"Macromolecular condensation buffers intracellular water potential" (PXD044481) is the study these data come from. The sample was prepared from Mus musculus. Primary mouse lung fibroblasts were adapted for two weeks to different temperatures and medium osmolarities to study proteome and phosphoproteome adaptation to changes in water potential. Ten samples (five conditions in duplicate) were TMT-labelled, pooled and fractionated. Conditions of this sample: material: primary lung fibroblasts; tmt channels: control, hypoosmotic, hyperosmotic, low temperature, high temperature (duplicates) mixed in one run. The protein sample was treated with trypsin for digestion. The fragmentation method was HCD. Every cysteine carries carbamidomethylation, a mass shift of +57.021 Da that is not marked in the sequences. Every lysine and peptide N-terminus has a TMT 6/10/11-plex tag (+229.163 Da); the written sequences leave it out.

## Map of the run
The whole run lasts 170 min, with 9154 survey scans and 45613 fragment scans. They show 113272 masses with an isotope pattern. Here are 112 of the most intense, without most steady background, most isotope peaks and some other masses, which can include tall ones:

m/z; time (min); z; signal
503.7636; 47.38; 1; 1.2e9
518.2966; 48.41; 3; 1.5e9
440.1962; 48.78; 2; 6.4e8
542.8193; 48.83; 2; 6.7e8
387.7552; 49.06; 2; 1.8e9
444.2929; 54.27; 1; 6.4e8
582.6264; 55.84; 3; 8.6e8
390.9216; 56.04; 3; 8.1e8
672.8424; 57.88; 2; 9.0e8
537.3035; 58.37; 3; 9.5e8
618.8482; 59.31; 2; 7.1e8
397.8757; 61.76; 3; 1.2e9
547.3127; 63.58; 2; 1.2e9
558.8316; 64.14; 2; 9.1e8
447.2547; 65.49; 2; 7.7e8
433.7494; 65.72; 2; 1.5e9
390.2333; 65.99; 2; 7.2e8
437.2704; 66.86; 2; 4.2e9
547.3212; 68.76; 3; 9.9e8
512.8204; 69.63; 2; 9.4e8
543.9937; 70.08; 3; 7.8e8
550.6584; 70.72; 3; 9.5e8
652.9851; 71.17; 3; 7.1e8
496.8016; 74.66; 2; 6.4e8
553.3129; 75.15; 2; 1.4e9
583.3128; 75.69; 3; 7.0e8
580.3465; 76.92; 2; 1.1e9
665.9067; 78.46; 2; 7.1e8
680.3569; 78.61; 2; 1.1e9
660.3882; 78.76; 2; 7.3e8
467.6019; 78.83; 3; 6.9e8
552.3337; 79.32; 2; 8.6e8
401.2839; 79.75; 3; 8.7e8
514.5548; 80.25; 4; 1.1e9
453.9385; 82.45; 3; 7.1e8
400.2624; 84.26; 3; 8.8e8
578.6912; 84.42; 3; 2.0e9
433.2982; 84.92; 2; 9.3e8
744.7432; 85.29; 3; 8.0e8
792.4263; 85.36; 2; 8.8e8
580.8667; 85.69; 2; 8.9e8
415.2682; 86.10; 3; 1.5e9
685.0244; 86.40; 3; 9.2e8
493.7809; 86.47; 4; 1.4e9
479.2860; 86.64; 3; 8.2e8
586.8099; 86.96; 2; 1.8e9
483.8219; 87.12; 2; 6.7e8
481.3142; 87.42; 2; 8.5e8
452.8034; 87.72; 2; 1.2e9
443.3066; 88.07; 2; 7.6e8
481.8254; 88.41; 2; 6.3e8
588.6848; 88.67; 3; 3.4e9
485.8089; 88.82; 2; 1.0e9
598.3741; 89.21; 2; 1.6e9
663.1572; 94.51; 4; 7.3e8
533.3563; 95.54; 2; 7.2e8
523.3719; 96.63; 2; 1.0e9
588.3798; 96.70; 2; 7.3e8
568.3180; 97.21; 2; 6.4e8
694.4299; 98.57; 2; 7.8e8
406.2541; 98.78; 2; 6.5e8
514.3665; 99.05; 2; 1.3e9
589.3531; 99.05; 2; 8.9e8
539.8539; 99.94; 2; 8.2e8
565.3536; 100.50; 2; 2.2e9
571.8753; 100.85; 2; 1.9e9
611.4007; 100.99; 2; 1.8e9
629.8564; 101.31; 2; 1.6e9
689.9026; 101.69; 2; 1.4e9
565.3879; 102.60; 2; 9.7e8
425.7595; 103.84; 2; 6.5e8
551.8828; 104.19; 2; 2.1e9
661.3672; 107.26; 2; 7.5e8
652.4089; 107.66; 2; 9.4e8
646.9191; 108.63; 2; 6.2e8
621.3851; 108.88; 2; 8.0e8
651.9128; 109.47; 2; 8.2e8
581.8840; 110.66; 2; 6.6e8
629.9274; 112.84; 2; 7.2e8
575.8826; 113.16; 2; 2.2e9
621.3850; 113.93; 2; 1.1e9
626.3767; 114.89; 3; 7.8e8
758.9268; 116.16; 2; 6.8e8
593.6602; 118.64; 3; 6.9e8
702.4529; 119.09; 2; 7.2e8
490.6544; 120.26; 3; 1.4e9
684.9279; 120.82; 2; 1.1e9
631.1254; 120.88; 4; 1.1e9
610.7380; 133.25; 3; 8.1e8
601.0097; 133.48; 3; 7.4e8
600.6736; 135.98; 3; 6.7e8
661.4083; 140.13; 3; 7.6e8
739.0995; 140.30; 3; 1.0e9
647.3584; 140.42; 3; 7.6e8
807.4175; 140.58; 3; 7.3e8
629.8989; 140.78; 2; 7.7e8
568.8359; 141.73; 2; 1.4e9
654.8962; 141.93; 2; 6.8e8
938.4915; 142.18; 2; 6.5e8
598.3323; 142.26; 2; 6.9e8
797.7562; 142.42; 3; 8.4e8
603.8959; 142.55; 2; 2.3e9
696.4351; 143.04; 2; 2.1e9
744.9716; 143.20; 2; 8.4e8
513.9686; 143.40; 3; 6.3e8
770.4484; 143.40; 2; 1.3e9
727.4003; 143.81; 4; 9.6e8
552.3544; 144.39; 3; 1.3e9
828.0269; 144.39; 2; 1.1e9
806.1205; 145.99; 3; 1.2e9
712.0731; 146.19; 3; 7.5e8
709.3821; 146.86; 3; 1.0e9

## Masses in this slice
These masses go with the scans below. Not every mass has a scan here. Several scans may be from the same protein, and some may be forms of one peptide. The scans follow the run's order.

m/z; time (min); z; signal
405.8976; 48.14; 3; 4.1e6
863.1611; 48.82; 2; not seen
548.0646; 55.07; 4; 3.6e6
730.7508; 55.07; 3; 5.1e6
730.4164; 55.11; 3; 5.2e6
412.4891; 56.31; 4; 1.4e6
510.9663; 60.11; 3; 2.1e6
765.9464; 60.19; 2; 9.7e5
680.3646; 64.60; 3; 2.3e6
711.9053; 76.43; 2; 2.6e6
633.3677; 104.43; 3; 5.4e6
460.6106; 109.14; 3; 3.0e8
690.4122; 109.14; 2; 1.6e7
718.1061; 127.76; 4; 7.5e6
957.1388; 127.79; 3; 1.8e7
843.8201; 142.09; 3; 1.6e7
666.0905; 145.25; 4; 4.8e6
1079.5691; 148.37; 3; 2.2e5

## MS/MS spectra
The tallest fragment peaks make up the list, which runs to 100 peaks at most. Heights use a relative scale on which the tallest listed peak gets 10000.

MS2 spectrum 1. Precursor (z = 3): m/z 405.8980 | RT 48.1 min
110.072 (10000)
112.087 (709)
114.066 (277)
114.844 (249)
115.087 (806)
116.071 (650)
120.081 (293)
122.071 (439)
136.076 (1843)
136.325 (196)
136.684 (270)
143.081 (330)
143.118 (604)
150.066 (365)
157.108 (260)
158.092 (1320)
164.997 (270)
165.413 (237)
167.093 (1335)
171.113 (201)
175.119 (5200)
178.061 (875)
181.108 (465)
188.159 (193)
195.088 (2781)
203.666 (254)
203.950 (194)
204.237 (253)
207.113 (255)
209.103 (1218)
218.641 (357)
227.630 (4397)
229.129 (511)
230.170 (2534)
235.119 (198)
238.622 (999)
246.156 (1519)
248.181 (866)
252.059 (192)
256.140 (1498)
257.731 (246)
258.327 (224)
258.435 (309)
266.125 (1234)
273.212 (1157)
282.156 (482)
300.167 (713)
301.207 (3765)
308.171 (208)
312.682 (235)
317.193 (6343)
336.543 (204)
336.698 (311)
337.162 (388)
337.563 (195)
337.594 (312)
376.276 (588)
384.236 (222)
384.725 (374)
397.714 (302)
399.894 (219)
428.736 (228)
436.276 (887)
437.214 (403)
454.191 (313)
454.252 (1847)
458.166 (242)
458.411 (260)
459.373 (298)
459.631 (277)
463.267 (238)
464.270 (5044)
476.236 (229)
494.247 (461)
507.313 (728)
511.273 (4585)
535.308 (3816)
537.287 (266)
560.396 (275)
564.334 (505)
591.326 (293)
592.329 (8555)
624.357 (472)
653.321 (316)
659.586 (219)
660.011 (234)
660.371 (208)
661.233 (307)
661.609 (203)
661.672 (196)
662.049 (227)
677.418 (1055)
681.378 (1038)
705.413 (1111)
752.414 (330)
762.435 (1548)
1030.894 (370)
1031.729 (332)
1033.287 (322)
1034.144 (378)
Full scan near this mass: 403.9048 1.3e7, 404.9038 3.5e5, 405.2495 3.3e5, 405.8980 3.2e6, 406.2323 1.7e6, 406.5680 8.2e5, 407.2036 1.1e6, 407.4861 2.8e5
Peptide candidates:
#1 AYAGLGHAAR: almost certain
Annotated peaks:
* 110.072 = imm H
* 112.087 = imm R-NH3
* 115.087 = internal AA-CO
* 136.076 = imm Y
* 143.081 = internal AA
* 143.118 = internal GL-CO
* 157.108 = y1-H2O
* 158.092 = y1-NH3
* 167.093 = internal GH-CO
* 171.113 = internal GL
* 175.119 = y1
* 181.108 = internal HA-CO
* 195.088 = internal GH
* 209.103 = internal HA
* 227.630 = y4++
* 229.129 = y2-NH3
* 230.170 = tag ion
* 246.156 = y2
* 256.140 = y5++
* 266.125 = internal GHA
* 273.212 = a1
* 300.167 = y3-NH3
* 301.207 = b1
* 308.171 = internal LGH
* 312.682 = y6++
* 317.193 = y3
* 337.162 = internal GHAA
* 399.894 = precursor-H2O+++
* 436.276 = a2
* 454.252 = y4
* 464.270 = b2
* 494.247 = y5-NH3
* 507.313 = a3
* 511.273 = y5
* 535.308 = b3
* 564.334 = a4
* 592.329 = b4
* 624.357 = y6
* 677.418 = a5
* 681.378 = y7
* 705.413 = b5
* 752.414 = y8
* 762.435 = b6

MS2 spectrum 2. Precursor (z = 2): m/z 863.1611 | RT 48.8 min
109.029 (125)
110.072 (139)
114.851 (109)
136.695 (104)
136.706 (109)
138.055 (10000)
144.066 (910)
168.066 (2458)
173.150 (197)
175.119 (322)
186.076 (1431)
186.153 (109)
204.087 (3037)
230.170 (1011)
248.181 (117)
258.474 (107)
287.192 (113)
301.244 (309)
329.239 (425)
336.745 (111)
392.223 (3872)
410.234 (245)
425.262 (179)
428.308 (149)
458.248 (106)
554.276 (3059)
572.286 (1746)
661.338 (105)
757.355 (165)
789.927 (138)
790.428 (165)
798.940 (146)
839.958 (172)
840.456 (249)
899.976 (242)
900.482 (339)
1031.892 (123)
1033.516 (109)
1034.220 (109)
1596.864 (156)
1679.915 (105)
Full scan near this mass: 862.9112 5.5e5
Peptide candidates: no confident match

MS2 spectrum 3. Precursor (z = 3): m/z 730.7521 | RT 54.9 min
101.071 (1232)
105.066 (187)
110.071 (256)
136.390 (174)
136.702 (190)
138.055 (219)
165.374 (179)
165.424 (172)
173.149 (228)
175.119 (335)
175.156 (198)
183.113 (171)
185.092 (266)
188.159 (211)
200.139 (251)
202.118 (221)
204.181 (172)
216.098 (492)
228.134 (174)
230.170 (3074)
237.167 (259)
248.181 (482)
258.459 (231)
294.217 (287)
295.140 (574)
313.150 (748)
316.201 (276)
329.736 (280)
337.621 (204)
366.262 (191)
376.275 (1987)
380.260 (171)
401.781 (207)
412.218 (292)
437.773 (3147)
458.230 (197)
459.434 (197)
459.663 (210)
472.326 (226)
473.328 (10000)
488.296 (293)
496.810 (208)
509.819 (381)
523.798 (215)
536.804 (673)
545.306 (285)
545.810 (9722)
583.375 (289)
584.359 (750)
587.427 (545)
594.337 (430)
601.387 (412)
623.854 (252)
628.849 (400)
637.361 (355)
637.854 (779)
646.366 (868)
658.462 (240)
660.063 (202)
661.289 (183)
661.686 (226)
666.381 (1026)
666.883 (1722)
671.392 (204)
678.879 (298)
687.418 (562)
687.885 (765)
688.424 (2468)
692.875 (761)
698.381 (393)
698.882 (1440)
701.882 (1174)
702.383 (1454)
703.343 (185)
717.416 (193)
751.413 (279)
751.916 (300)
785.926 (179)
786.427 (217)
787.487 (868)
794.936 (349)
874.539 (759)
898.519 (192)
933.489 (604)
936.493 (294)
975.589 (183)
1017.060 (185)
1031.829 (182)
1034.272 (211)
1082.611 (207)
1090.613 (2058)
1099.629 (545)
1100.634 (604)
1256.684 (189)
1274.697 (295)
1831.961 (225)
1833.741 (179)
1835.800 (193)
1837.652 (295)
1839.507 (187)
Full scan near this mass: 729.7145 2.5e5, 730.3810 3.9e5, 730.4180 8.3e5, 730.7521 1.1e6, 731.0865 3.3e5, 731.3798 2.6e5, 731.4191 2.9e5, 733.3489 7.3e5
Peptide candidates:
#1 KATDTDPSQVSQPK at M+1: almost certain
Annotated peaks:
* 101.071 = imm Q
* 185.092 = internal PS
* 200.139 = internal QV-CO
* 216.098 = internal SQ
* 228.134 = internal QV
* 230.170 = tag ion
* 237.167 = y2++
* 294.217 = b1++
* 295.140 = internal PSQ-H2O
* 313.150 = internal PSQ
* 329.736 = b2++
* 376.275 = y1
* 380.260 = b3++
* 412.218 = internal PSQV
* 437.773 = b4++
* 473.328 = y2
* 488.296 = b5++
* 536.804 = b6-H2O++
* 545.810 = b6++
* 583.375 = y3-H2O
* 584.359 = y3-NH3
* 587.427 = b1
* 594.337 = b7++
* 601.387 = y3
* 628.849 = b8-H2O++
* 637.854 = b8++
* 658.462 = b2
* 671.392 = y4-NH3
* 688.424 = y4
* 692.875 = b9-H2O++
* 701.882 = b9++
* 702.383 = b9++ M+1
* 751.413 = b10++
* 751.916 = b10++ M+1
* 785.926 = b11-H2O++
* 786.427 = b11-H2O++ M+1
* 787.487 = y5
* 794.936 = b11++
* 874.539 = b4
* 898.519 = y6-NH3
* 975.589 = b5
* 1082.611 = y8-NH3
* 1090.613 = b6
* 1099.629 = y8
* 1100.634 = y8 M+1
* 1256.684 = b8-H2O
* 1274.697 = b8

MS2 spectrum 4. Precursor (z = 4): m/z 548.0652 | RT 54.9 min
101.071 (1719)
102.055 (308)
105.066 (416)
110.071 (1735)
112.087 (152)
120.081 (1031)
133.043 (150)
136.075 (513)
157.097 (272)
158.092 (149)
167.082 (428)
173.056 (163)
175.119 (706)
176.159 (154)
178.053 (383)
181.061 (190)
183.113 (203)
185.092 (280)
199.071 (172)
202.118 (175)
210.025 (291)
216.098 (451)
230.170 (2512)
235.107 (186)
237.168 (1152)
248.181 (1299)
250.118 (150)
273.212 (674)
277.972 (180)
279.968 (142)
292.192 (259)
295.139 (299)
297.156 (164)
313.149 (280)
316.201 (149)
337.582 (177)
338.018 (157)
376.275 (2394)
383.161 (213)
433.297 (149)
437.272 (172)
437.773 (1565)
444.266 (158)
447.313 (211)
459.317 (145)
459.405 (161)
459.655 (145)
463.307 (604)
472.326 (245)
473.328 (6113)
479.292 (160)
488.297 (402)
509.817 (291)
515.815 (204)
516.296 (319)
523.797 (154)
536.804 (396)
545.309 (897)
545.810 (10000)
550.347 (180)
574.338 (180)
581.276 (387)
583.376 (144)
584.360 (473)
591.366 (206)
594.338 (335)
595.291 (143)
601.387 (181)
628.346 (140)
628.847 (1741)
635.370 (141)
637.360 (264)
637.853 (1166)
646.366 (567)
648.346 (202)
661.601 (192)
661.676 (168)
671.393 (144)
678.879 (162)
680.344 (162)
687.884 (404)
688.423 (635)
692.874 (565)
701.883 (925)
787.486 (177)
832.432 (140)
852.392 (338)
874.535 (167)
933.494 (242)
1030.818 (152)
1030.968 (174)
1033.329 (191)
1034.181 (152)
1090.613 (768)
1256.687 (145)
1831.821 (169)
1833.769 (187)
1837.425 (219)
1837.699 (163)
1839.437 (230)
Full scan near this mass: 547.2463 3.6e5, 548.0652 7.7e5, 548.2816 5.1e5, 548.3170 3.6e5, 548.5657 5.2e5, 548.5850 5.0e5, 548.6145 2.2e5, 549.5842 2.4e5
Peptide candidates:
#1 KATDTDPSQVSQPK: almost certain
Annotated peaks:
* 101.071 = imm Q
* 157.097 = internal PS-CO
* 167.082 = internal PS-H2O
* 185.092 = internal PS
* 216.098 = internal SQ
* 230.170 = tag ion
* 237.168 = y2++
* 295.139 = internal PSQ-H2O
* 313.149 = internal PSQ
* 376.275 = y1
* 437.773 = b4++
* 473.328 = y2
* 479.292 = b5-H2O++
* 488.297 = b5++
* 536.804 = b6-H2O++
* 545.810 = b6++
* 583.376 = y3-H2O
* 584.360 = y3-NH3
* 594.338 = b7++
* 601.387 = y3
* 628.847 = b8-H2O++
* 637.853 = b8++
* 671.393 = y4-NH3
* 688.423 = y4
* 692.874 = b9-H2O++
* 701.883 = b9++
* 787.486 = y5
* 874.535 = b4
* 1090.613 = b6
* 1256.687 = b8-H2O

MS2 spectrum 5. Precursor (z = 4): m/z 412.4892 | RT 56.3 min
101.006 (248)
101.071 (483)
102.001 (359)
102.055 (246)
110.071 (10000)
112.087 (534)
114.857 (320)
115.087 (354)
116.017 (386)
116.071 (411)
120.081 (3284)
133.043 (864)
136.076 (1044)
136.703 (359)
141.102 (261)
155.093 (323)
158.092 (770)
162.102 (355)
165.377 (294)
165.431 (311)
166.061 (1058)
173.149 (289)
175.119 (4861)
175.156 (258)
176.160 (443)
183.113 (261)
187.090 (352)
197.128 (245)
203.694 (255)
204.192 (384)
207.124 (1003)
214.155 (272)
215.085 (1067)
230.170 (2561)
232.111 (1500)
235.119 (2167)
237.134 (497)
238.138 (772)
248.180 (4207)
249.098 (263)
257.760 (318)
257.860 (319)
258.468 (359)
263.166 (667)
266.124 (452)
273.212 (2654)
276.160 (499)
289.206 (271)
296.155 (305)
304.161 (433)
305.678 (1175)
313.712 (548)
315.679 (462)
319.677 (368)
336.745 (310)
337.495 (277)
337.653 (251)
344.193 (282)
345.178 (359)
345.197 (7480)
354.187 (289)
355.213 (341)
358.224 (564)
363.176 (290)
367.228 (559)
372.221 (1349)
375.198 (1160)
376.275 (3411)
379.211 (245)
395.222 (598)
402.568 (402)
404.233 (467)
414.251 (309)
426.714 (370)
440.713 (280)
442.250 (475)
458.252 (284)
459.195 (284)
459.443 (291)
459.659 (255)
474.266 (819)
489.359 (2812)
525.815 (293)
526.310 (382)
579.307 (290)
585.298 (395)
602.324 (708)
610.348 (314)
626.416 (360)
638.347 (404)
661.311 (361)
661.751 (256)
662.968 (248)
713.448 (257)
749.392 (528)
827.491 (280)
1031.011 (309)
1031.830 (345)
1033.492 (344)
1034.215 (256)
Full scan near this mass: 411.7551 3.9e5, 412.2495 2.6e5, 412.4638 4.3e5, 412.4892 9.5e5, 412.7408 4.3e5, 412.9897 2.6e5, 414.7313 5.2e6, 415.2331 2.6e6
Peptide candidates:
#1 DPHQLNSHLK: almost certain
Annotated peaks:
* 101.071 = imm Q
* 110.071 = imm H
* 230.170 = tag ion
* 313.712 = y3++
* 345.178 = b4-H2O++
* 345.197 = b1
* 354.187 = b4++
* 363.176 = internal PHQ
* 376.275 = y1
* 379.211 = internal HQL
* 402.568 = y8+++
* 414.251 = y5++
* 442.250 = b2
* 489.359 = y2
* 525.815 = y7-H2O++
* 526.310 = y7-NH3++
* 579.307 = b3
* 626.416 = y3
* 713.448 = y4
* 827.491 = y5

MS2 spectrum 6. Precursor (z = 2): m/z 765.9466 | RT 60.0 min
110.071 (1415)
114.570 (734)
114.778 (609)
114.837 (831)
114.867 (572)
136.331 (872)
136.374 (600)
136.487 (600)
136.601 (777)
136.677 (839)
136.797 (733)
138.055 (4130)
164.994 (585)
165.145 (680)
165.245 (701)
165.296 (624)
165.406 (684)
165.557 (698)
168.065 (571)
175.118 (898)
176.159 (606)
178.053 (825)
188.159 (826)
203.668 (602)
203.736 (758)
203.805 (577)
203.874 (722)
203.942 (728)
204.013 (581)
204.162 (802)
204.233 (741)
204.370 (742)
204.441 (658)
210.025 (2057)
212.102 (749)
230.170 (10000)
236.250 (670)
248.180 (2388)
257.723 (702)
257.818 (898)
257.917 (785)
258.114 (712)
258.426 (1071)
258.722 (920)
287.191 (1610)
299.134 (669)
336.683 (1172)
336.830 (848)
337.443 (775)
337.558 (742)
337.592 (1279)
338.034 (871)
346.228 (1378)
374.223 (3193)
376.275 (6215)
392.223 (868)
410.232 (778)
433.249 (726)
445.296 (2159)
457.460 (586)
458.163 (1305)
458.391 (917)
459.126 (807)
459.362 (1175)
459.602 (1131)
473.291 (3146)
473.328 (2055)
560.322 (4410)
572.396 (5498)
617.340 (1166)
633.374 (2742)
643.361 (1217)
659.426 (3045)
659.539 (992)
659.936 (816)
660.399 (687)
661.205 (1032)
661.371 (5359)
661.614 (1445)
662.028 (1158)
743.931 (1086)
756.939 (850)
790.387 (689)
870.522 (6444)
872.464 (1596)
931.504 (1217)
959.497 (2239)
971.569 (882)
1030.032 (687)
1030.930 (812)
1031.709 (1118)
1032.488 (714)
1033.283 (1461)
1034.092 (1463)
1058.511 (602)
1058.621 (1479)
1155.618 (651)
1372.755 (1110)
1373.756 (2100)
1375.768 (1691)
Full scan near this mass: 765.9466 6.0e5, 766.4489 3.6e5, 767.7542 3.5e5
Peptide candidates:
#1 GSVSTPNSPVK: almost certain
Annotated peaks:
* 230.170 = tag ion
* 287.191 = b1
* 299.134 = internal PNS
* 346.228 = a2
* 374.223 = b2
* 376.275 = y1
* 445.296 = a3
* 473.291 = b3
* 560.322 = b4
* 572.396 = y3
* 633.374 = a5
* 643.361 = b5-H2O
* 659.426 = y4
* 661.371 = b5
* 756.939 = precursor-H2O++
* 870.522 = y6
* 872.464 = b7
* 931.504 = a8
* 959.497 = b8
* 971.569 = y7
* 1155.618 = b10

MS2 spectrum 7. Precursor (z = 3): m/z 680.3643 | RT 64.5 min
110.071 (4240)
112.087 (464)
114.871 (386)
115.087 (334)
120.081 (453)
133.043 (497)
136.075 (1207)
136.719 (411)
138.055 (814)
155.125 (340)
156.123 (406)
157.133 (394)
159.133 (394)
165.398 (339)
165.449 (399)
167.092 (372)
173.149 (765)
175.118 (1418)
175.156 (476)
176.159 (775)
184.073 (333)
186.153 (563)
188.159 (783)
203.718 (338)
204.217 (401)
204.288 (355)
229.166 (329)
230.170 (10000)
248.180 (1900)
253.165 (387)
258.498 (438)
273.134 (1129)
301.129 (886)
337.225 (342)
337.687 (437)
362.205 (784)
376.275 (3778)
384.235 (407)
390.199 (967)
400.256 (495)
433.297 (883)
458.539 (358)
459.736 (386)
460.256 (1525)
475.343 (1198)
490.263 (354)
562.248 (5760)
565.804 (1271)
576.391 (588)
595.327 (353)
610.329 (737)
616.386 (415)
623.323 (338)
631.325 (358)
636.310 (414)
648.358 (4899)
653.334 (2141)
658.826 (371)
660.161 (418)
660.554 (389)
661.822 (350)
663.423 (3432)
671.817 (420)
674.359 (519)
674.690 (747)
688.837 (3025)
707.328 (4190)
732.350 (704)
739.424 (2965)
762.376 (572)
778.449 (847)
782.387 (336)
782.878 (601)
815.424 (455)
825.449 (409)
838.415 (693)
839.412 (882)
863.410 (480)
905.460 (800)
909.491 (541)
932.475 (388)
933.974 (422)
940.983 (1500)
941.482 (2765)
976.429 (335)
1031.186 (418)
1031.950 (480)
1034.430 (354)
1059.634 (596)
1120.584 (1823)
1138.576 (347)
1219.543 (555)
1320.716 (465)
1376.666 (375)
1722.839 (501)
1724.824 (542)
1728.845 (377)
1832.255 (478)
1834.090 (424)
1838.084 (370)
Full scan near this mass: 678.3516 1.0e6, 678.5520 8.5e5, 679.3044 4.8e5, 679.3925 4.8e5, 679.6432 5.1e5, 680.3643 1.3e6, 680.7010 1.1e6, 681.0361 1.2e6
Peptide candidates:
#1 CGDKPNMDSTVK: almost certain
Annotated peaks:
* 133.043 = imm C(cam)
* 230.170 = tag ion
* 362.205 = a1
* 376.275 = y1
* 390.199 = b1
* 460.256 = b4++
* 475.343 = y2
* 562.248 = b3
* 565.804 = b6++
* 576.391 = y3
* 631.325 = b7++
* 663.423 = y4
* 674.359 = precursor-H2O+++
* 674.690 = precursor-NH3+++
* 688.837 = b8++
* 732.350 = b9++
* 739.424 = y9++
* 778.449 = y5
* 782.878 = b10++
* 825.449 = y11++
* 909.491 = y6
* 1120.584 = y8
* 1376.666 = b8

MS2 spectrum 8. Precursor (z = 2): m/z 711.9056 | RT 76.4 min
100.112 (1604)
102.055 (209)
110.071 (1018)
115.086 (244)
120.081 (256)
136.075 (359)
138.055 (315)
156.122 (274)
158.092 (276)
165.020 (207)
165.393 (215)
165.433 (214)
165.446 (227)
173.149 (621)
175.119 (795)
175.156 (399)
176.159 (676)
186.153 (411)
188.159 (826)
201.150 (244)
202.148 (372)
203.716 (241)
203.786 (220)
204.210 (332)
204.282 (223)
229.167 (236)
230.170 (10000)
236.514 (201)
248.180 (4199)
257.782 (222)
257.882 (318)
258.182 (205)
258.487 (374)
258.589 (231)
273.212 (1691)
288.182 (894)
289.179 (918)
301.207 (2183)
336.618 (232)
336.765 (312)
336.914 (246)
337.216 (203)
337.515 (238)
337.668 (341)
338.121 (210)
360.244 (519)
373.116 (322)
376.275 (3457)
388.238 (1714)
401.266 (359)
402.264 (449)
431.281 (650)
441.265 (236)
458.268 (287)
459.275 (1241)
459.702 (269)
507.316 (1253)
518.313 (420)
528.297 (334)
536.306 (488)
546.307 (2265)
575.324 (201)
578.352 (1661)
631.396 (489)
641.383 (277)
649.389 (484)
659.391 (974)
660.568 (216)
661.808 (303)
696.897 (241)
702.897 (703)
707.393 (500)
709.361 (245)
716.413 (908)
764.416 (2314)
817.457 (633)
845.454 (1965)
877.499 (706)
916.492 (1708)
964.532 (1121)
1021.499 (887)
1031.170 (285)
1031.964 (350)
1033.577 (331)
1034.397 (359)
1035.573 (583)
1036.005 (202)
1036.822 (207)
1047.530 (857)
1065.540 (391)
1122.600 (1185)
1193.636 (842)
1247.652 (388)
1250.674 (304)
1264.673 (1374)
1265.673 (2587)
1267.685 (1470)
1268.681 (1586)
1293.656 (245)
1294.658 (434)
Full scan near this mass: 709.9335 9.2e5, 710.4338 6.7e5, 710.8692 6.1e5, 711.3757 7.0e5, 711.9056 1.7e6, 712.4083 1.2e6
Peptide candidates:
#1 ASASLGEAMK: almost certain
Annotated peaks:
* 102.055 = imm E
* 230.170 = tag ion
* 273.212 = a1
* 301.207 = b1
* 360.244 = a2
* 376.275 = y1
* 388.238 = b2
* 431.281 = a3
* 441.265 = b3-H2O
* 459.275 = b3
* 507.316 = y2
* 518.313 = a4
* 528.297 = b4-H2O
* 546.307 = b4
* 578.352 = y3
* 631.396 = a5
* 641.383 = b5-H2O
* 659.391 = b5
* 702.897 = precursor-H2O++
* 707.393 = y4
* 716.413 = b6
* 764.416 = y5
* 817.457 = a7
* 845.454 = b7
* 877.499 = y6
* 916.492 = b8
* 964.532 = y7
* 1035.573 = y8
* 1047.530 = b9
* 1122.600 = y9

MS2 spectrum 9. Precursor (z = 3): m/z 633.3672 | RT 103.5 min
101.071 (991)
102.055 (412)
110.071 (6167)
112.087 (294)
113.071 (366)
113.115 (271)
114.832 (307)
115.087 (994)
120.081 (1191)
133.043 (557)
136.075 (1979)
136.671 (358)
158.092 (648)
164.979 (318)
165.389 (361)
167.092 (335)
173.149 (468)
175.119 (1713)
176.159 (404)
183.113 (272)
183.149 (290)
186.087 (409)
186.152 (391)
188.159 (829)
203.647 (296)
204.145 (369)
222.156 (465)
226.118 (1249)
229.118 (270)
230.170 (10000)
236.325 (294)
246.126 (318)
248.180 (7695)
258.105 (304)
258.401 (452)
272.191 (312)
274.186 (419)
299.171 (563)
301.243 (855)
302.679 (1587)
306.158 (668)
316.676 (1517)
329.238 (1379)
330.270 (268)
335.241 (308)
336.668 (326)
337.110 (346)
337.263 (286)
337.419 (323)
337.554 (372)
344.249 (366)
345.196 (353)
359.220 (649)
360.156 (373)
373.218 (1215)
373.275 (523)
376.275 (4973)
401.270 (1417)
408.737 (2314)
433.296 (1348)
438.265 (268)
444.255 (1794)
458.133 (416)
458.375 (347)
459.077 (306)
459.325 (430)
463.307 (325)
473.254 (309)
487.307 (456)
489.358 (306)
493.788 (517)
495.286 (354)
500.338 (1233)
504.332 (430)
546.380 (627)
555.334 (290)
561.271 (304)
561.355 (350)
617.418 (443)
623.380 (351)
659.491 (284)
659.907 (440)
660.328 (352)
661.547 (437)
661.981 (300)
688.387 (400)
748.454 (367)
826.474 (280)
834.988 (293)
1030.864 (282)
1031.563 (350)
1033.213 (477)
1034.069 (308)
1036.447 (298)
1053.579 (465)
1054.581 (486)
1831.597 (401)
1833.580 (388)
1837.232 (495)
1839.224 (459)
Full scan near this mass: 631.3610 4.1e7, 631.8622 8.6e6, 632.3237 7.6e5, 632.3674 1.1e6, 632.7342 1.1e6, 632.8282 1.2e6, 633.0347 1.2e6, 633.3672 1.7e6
Peptide candidates:
#1 AHGHLAAVYMALGK at M+1: almost certain
Annotated peaks:
* 110.071 = imm H
* 136.075 = imm Y
* 230.170 = tag ion
* 316.676 = b4++
* 373.218 = b5++
* 376.275 = y1
* 408.737 = b6++
* 433.296 = y2
* 438.265 = b2
* 444.255 = b7++
* 493.788 = b8++
* 495.286 = b3
* 546.380 = y3
* 617.418 = y4
* 748.454 = y5

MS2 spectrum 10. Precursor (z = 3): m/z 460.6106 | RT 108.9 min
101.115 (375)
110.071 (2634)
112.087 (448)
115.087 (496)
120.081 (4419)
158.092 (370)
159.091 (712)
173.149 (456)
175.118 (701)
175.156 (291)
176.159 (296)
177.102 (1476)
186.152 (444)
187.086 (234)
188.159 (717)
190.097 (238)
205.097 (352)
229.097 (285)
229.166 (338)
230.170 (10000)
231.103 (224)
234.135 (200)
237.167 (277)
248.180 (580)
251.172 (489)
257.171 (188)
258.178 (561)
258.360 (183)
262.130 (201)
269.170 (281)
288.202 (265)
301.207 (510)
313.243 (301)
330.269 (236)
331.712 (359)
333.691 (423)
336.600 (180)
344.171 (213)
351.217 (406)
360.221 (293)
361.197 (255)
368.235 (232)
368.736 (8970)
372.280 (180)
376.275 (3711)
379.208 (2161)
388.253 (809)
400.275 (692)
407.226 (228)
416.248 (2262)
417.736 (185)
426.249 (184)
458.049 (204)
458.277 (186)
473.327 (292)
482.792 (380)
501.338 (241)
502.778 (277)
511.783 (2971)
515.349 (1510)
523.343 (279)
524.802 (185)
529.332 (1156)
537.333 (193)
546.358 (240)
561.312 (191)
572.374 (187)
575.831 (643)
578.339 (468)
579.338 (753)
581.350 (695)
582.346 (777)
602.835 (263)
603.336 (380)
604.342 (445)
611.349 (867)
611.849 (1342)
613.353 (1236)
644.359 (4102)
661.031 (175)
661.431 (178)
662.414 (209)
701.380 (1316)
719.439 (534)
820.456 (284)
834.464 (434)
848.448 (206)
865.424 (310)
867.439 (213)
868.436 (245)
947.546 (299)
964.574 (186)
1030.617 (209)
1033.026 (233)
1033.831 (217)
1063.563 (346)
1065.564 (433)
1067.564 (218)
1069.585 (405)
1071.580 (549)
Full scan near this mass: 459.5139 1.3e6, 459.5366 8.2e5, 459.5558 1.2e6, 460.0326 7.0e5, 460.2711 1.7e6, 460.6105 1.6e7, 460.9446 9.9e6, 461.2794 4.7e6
Peptide candidates:
#1 WLDGFRK: almost certain
Annotated peaks:
* 112.087 = imm R-NH3
* 120.081 = imm F
* 159.091 = imm W
* 177.102 = internal GF-CO
* 205.097 = internal GF
* 230.170 = tag ion
* 258.178 = y2-NH3++
* 331.712 = y3-NH3++
* 360.221 = y4-NH3++
* 361.197 = internal GFR
* 368.736 = y4++
* 376.275 = y1
* 388.253 = a1
* 416.248 = b1
* 417.736 = y5-NH3++
* 426.249 = y5++
* 482.792 = y6++
* 501.338 = a2
* 502.778 = b6++
* 515.349 = y2-NH3
* 529.332 = b2
* 644.359 = b3
* 661.431 = y3-H2O
* 662.414 = y3-NH3
* 701.380 = b4
* 719.439 = y4-NH3
* 820.456 = a5
* 834.464 = y5-NH3
* 848.448 = b5
* 947.546 = y6-NH3
* 964.574 = y6

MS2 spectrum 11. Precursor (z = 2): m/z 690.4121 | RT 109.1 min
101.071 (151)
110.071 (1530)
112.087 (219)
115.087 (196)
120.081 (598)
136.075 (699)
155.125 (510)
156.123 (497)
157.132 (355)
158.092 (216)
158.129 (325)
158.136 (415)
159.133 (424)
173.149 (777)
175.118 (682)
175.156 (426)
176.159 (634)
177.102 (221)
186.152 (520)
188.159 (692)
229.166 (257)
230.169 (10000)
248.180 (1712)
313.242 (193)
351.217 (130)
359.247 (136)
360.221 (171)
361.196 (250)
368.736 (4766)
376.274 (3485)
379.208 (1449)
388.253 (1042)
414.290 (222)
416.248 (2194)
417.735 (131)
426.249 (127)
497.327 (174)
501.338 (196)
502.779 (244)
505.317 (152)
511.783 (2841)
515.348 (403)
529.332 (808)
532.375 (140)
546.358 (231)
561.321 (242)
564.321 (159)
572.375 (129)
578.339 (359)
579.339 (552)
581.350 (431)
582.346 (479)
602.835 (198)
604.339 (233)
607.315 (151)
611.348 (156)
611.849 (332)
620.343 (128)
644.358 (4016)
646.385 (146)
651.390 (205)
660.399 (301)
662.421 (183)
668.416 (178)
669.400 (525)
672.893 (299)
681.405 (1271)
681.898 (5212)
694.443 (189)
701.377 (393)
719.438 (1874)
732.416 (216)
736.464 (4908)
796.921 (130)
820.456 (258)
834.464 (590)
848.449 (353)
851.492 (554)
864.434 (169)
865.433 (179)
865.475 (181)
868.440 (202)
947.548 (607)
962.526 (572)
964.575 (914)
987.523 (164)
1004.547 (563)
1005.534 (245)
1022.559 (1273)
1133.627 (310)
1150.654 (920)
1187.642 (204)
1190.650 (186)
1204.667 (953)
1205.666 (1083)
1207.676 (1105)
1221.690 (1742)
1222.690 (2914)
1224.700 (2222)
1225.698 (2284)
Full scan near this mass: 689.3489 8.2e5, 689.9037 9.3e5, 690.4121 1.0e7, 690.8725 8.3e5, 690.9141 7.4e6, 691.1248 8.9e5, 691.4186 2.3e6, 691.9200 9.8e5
Same neutral mass as scan 10, in a different charge state and at about the same time. Shared peaks include scan 10's b3, b4, b5, b6++, y1, y4++, y5++ and y6.
Peptide candidates:
#1 WLDGFRK: almost certain
Annotated peaks:
* 112.087 = imm R-NH3
* 120.081 = imm F
* 230.169 = tag ion
* 359.247 = y1-NH3
* 360.221 = y4-NH3++
* 361.196 = internal GFR
* 368.736 = y4++
* 376.274 = y1
* 388.253 = a1
* 416.248 = b1
* 417.735 = y5-NH3++
* 426.249 = y5++
* 501.338 = a2
* 502.779 = b6++
* 515.348 = y2-NH3
* 529.332 = b2
* 532.375 = y2
* 644.358 = b3
* 662.421 = y3-NH3
* 681.405 = precursor-H2O++
* 681.898 = precursor-NH3++
* 701.377 = b4
* 719.438 = y4-NH3
* 736.464 = y4
* 820.456 = a5
* 834.464 = y5-NH3
* 848.449 = b5
* 851.492 = y5
* 947.548 = y6-NH3
* 964.575 = y6
* 987.523 = b6-NH3
* 1004.547 = b6

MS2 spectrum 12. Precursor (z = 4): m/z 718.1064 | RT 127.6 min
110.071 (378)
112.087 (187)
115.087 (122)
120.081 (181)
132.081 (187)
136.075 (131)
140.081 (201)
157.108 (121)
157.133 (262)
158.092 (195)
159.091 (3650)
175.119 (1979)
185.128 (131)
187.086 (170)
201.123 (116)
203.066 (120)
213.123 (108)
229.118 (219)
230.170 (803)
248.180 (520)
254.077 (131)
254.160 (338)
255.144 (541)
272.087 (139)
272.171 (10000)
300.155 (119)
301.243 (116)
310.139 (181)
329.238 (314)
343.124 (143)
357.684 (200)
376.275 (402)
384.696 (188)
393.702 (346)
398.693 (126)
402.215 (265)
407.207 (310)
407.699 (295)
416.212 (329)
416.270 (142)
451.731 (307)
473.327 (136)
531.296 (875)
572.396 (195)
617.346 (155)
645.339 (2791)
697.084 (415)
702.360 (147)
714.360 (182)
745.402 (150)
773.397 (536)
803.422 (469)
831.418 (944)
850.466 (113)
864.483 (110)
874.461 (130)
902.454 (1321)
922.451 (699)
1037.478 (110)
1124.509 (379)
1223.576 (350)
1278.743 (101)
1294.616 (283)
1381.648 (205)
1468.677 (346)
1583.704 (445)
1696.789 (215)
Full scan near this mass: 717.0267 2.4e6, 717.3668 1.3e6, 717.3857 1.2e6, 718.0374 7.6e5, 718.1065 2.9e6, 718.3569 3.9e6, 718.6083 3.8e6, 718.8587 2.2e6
Peptide candidates:
#1 VSDNWAIDSSAVSDWNVGRPPDPR: highly likely
Annotated peaks:
* 112.087 = imm R-NH3
* 157.108 = y1-H2O
* 157.133 = internal AI-CO
* 158.092 = y1-NH3
* 159.091 = imm W
* 175.119 = y1
* 185.128 = internal AI
* 201.123 = internal ID-CO
* 203.066 = internal SD
* 229.118 = internal ID
* 230.170 = tag ion
* 254.160 = y2-H2O
* 255.144 = y2-NH3
* 272.171 = y2
* 300.155 = internal AID
* 301.243 = a1
* 310.139 = internal PPD
* 329.238 = b1
* 416.270 = b2
* 531.296 = b3
* 617.346 = a4
* 645.339 = b4
* 803.422 = a5
* 831.418 = b5
* 874.461 = a6
* 902.454 = b6

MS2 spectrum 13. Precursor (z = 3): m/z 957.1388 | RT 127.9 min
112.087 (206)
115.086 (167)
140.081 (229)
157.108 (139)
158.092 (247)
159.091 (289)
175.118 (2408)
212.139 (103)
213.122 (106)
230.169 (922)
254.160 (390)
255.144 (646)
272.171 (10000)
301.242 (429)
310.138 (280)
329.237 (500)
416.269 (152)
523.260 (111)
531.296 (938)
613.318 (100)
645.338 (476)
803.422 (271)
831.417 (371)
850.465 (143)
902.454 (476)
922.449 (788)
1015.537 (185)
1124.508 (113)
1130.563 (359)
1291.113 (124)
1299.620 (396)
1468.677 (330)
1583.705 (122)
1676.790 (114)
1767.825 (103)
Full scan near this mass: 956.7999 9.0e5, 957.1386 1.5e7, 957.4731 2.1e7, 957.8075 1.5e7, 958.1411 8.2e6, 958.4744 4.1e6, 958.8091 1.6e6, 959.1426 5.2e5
Same neutral mass as scan 12, at another charge and at about the same time. The peaks in common include scan 12's b1, b2, b3, b4, b5, b6, y1 and y2.
Peptide candidates:
#1 VSDNWAIDSSAVSDWNVGRPPDPR: highly likely
Annotated peaks:
* 112.087 = imm R-NH3
* 157.108 = y1-H2O
* 158.092 = y1-NH3
* 159.091 = imm W
* 175.118 = y1
* 230.169 = tag ion
* 254.160 = y2-H2O
* 255.144 = y2-NH3
* 272.171 = y2
* 301.242 = a1
* 310.138 = internal PPD
* 329.237 = b1
* 416.269 = b2
* 531.296 = b3
* 645.338 = b4
* 803.422 = a5
* 831.417 = b5
* 902.454 = b6
* 1015.537 = b7
* 1130.563 = b8
* 1291.113 = b22-NH3++
* 1299.620 = b22++
* 1676.790 = b14

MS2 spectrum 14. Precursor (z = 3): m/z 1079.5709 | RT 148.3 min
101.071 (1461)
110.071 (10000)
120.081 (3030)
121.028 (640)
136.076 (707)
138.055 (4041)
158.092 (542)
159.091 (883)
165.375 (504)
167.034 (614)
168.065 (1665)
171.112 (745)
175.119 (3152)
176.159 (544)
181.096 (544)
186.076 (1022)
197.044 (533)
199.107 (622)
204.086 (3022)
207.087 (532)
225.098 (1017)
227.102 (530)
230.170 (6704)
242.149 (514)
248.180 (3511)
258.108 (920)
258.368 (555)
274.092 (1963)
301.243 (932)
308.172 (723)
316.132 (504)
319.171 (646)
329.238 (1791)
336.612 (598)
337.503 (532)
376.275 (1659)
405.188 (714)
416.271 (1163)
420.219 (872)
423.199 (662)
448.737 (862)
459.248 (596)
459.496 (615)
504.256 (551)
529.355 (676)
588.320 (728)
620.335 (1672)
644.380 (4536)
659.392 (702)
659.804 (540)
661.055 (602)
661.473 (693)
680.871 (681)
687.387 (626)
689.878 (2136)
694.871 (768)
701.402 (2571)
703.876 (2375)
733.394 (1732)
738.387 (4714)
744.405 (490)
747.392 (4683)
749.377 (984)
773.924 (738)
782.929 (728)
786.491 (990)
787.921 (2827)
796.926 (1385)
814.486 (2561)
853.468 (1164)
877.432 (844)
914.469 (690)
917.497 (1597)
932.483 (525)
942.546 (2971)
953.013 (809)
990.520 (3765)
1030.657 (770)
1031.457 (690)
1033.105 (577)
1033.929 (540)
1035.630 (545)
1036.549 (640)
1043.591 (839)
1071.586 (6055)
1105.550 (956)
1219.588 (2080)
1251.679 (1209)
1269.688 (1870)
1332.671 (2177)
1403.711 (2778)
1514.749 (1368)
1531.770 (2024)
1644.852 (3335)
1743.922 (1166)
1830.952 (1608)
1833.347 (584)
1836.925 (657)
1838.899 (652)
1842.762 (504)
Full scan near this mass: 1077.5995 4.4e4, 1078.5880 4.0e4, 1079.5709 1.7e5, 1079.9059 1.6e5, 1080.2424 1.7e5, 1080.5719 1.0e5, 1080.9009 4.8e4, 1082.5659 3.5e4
Peptide candidates:
#1 VSLDGLQEPTHSVLQALNDLQESLTGSR: almost certain
Annotated peaks:
* 101.071 = imm Q
* 110.071 = imm H
* 158.092 = y1-NH3
* 171.112 = internal GL
* 175.119 = y1
* 181.096 = internal PT-H2O
* 199.107 = internal PT
* 207.087 = internal HS-H2O
* 225.098 = internal HS
* 227.102 = internal EP
* 230.170 = tag ion
* 242.149 = internal LQ
* 258.108 = internal QE
* 301.243 = a1
* 319.171 = y3
* 329.238 = b1
* 416.271 = b2
* 420.219 = y4
* 423.199 = internal PTHS
* 529.355 = b3
* 620.335 = y6
* 644.380 = b4
* 694.871 = b11-H2O++
* 701.402 = b5
* 703.876 = b11++
* 738.387 = b12-H2O++
* 747.392 = b12++
* 749.377 = y7
* 786.491 = a6
* 787.921 = b13-H2O++
* 796.926 = b13++
* 814.486 = b6
* 853.468 = b14++
* 877.432 = y8
* 917.497 = b15++
* 942.546 = b7
* 953.013 = b16++
* 990.520 = y9
* 1043.591 = a8
* 1071.586 = b8
* 1105.550 = y10
* 1219.588 = y11
* 1251.679 = b10-H2O
* 1269.688 = b10
* 1332.671 = y12
* 1403.711 = y13
* 1514.749 = y14-NH3
* 1531.770 = y14
* 1644.852 = y15
* 1743.922 = y16
* 1830.952 = y17

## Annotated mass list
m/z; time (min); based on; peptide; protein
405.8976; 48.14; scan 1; AYAGLGHAAR; Ttc28
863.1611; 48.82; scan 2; not assigned; -
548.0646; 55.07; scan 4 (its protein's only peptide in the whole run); KATDTDPSQVSQPK; Emilin2 (rests on one peptide)
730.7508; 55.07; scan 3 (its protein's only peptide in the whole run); KATDTDPSQVSQPK at M+1; Emilin2 (rests on one peptide)
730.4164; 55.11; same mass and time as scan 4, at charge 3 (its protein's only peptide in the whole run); KATDTDPSQVSQPK; Emilin2 (rests on one peptide)
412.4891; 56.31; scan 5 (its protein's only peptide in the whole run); DPHQLNSHLK; Cav2 (rests on one peptide)
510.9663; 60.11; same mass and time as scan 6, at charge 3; GSVSTPNSPVK; Ttc28
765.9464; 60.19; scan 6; GSVSTPNSPVK; Ttc28
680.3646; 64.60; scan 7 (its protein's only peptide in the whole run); CGDKPNMDSTVK; Elp1 (rests on one peptide)
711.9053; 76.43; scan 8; ASASLGEAMK; Ttc28
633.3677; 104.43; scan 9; AHGHLAAVYMALGK at M+1; Ttc28
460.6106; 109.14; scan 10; WLDGFRK; Uqcrb
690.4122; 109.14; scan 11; WLDGFRK; Uqcrb
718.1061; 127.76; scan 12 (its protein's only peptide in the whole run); VSDNWAIDSSAVSDWNVGRPPDPR; Acp1 (or a close relative) (rests on one peptide)
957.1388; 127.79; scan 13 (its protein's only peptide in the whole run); VSDNWAIDSSAVSDWNVGRPPDPR; Acp1 (or a close relative) (rests on one peptide)
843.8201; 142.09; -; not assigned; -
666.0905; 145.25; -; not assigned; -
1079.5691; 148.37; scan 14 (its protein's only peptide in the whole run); VSLDGLQEPTHSVLQALNDLQESLTGSR; Armc6 (rests on one peptide)

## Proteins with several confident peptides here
- Scans 1, 6, 8 and 9: 4 peptides of Tetratricopeptide repeat protein 28 (Ttc28, Q80XJ3). These scans cover residues 430-439, 790-803, 1676-1685 and 2095-2105 of its 2450 residues.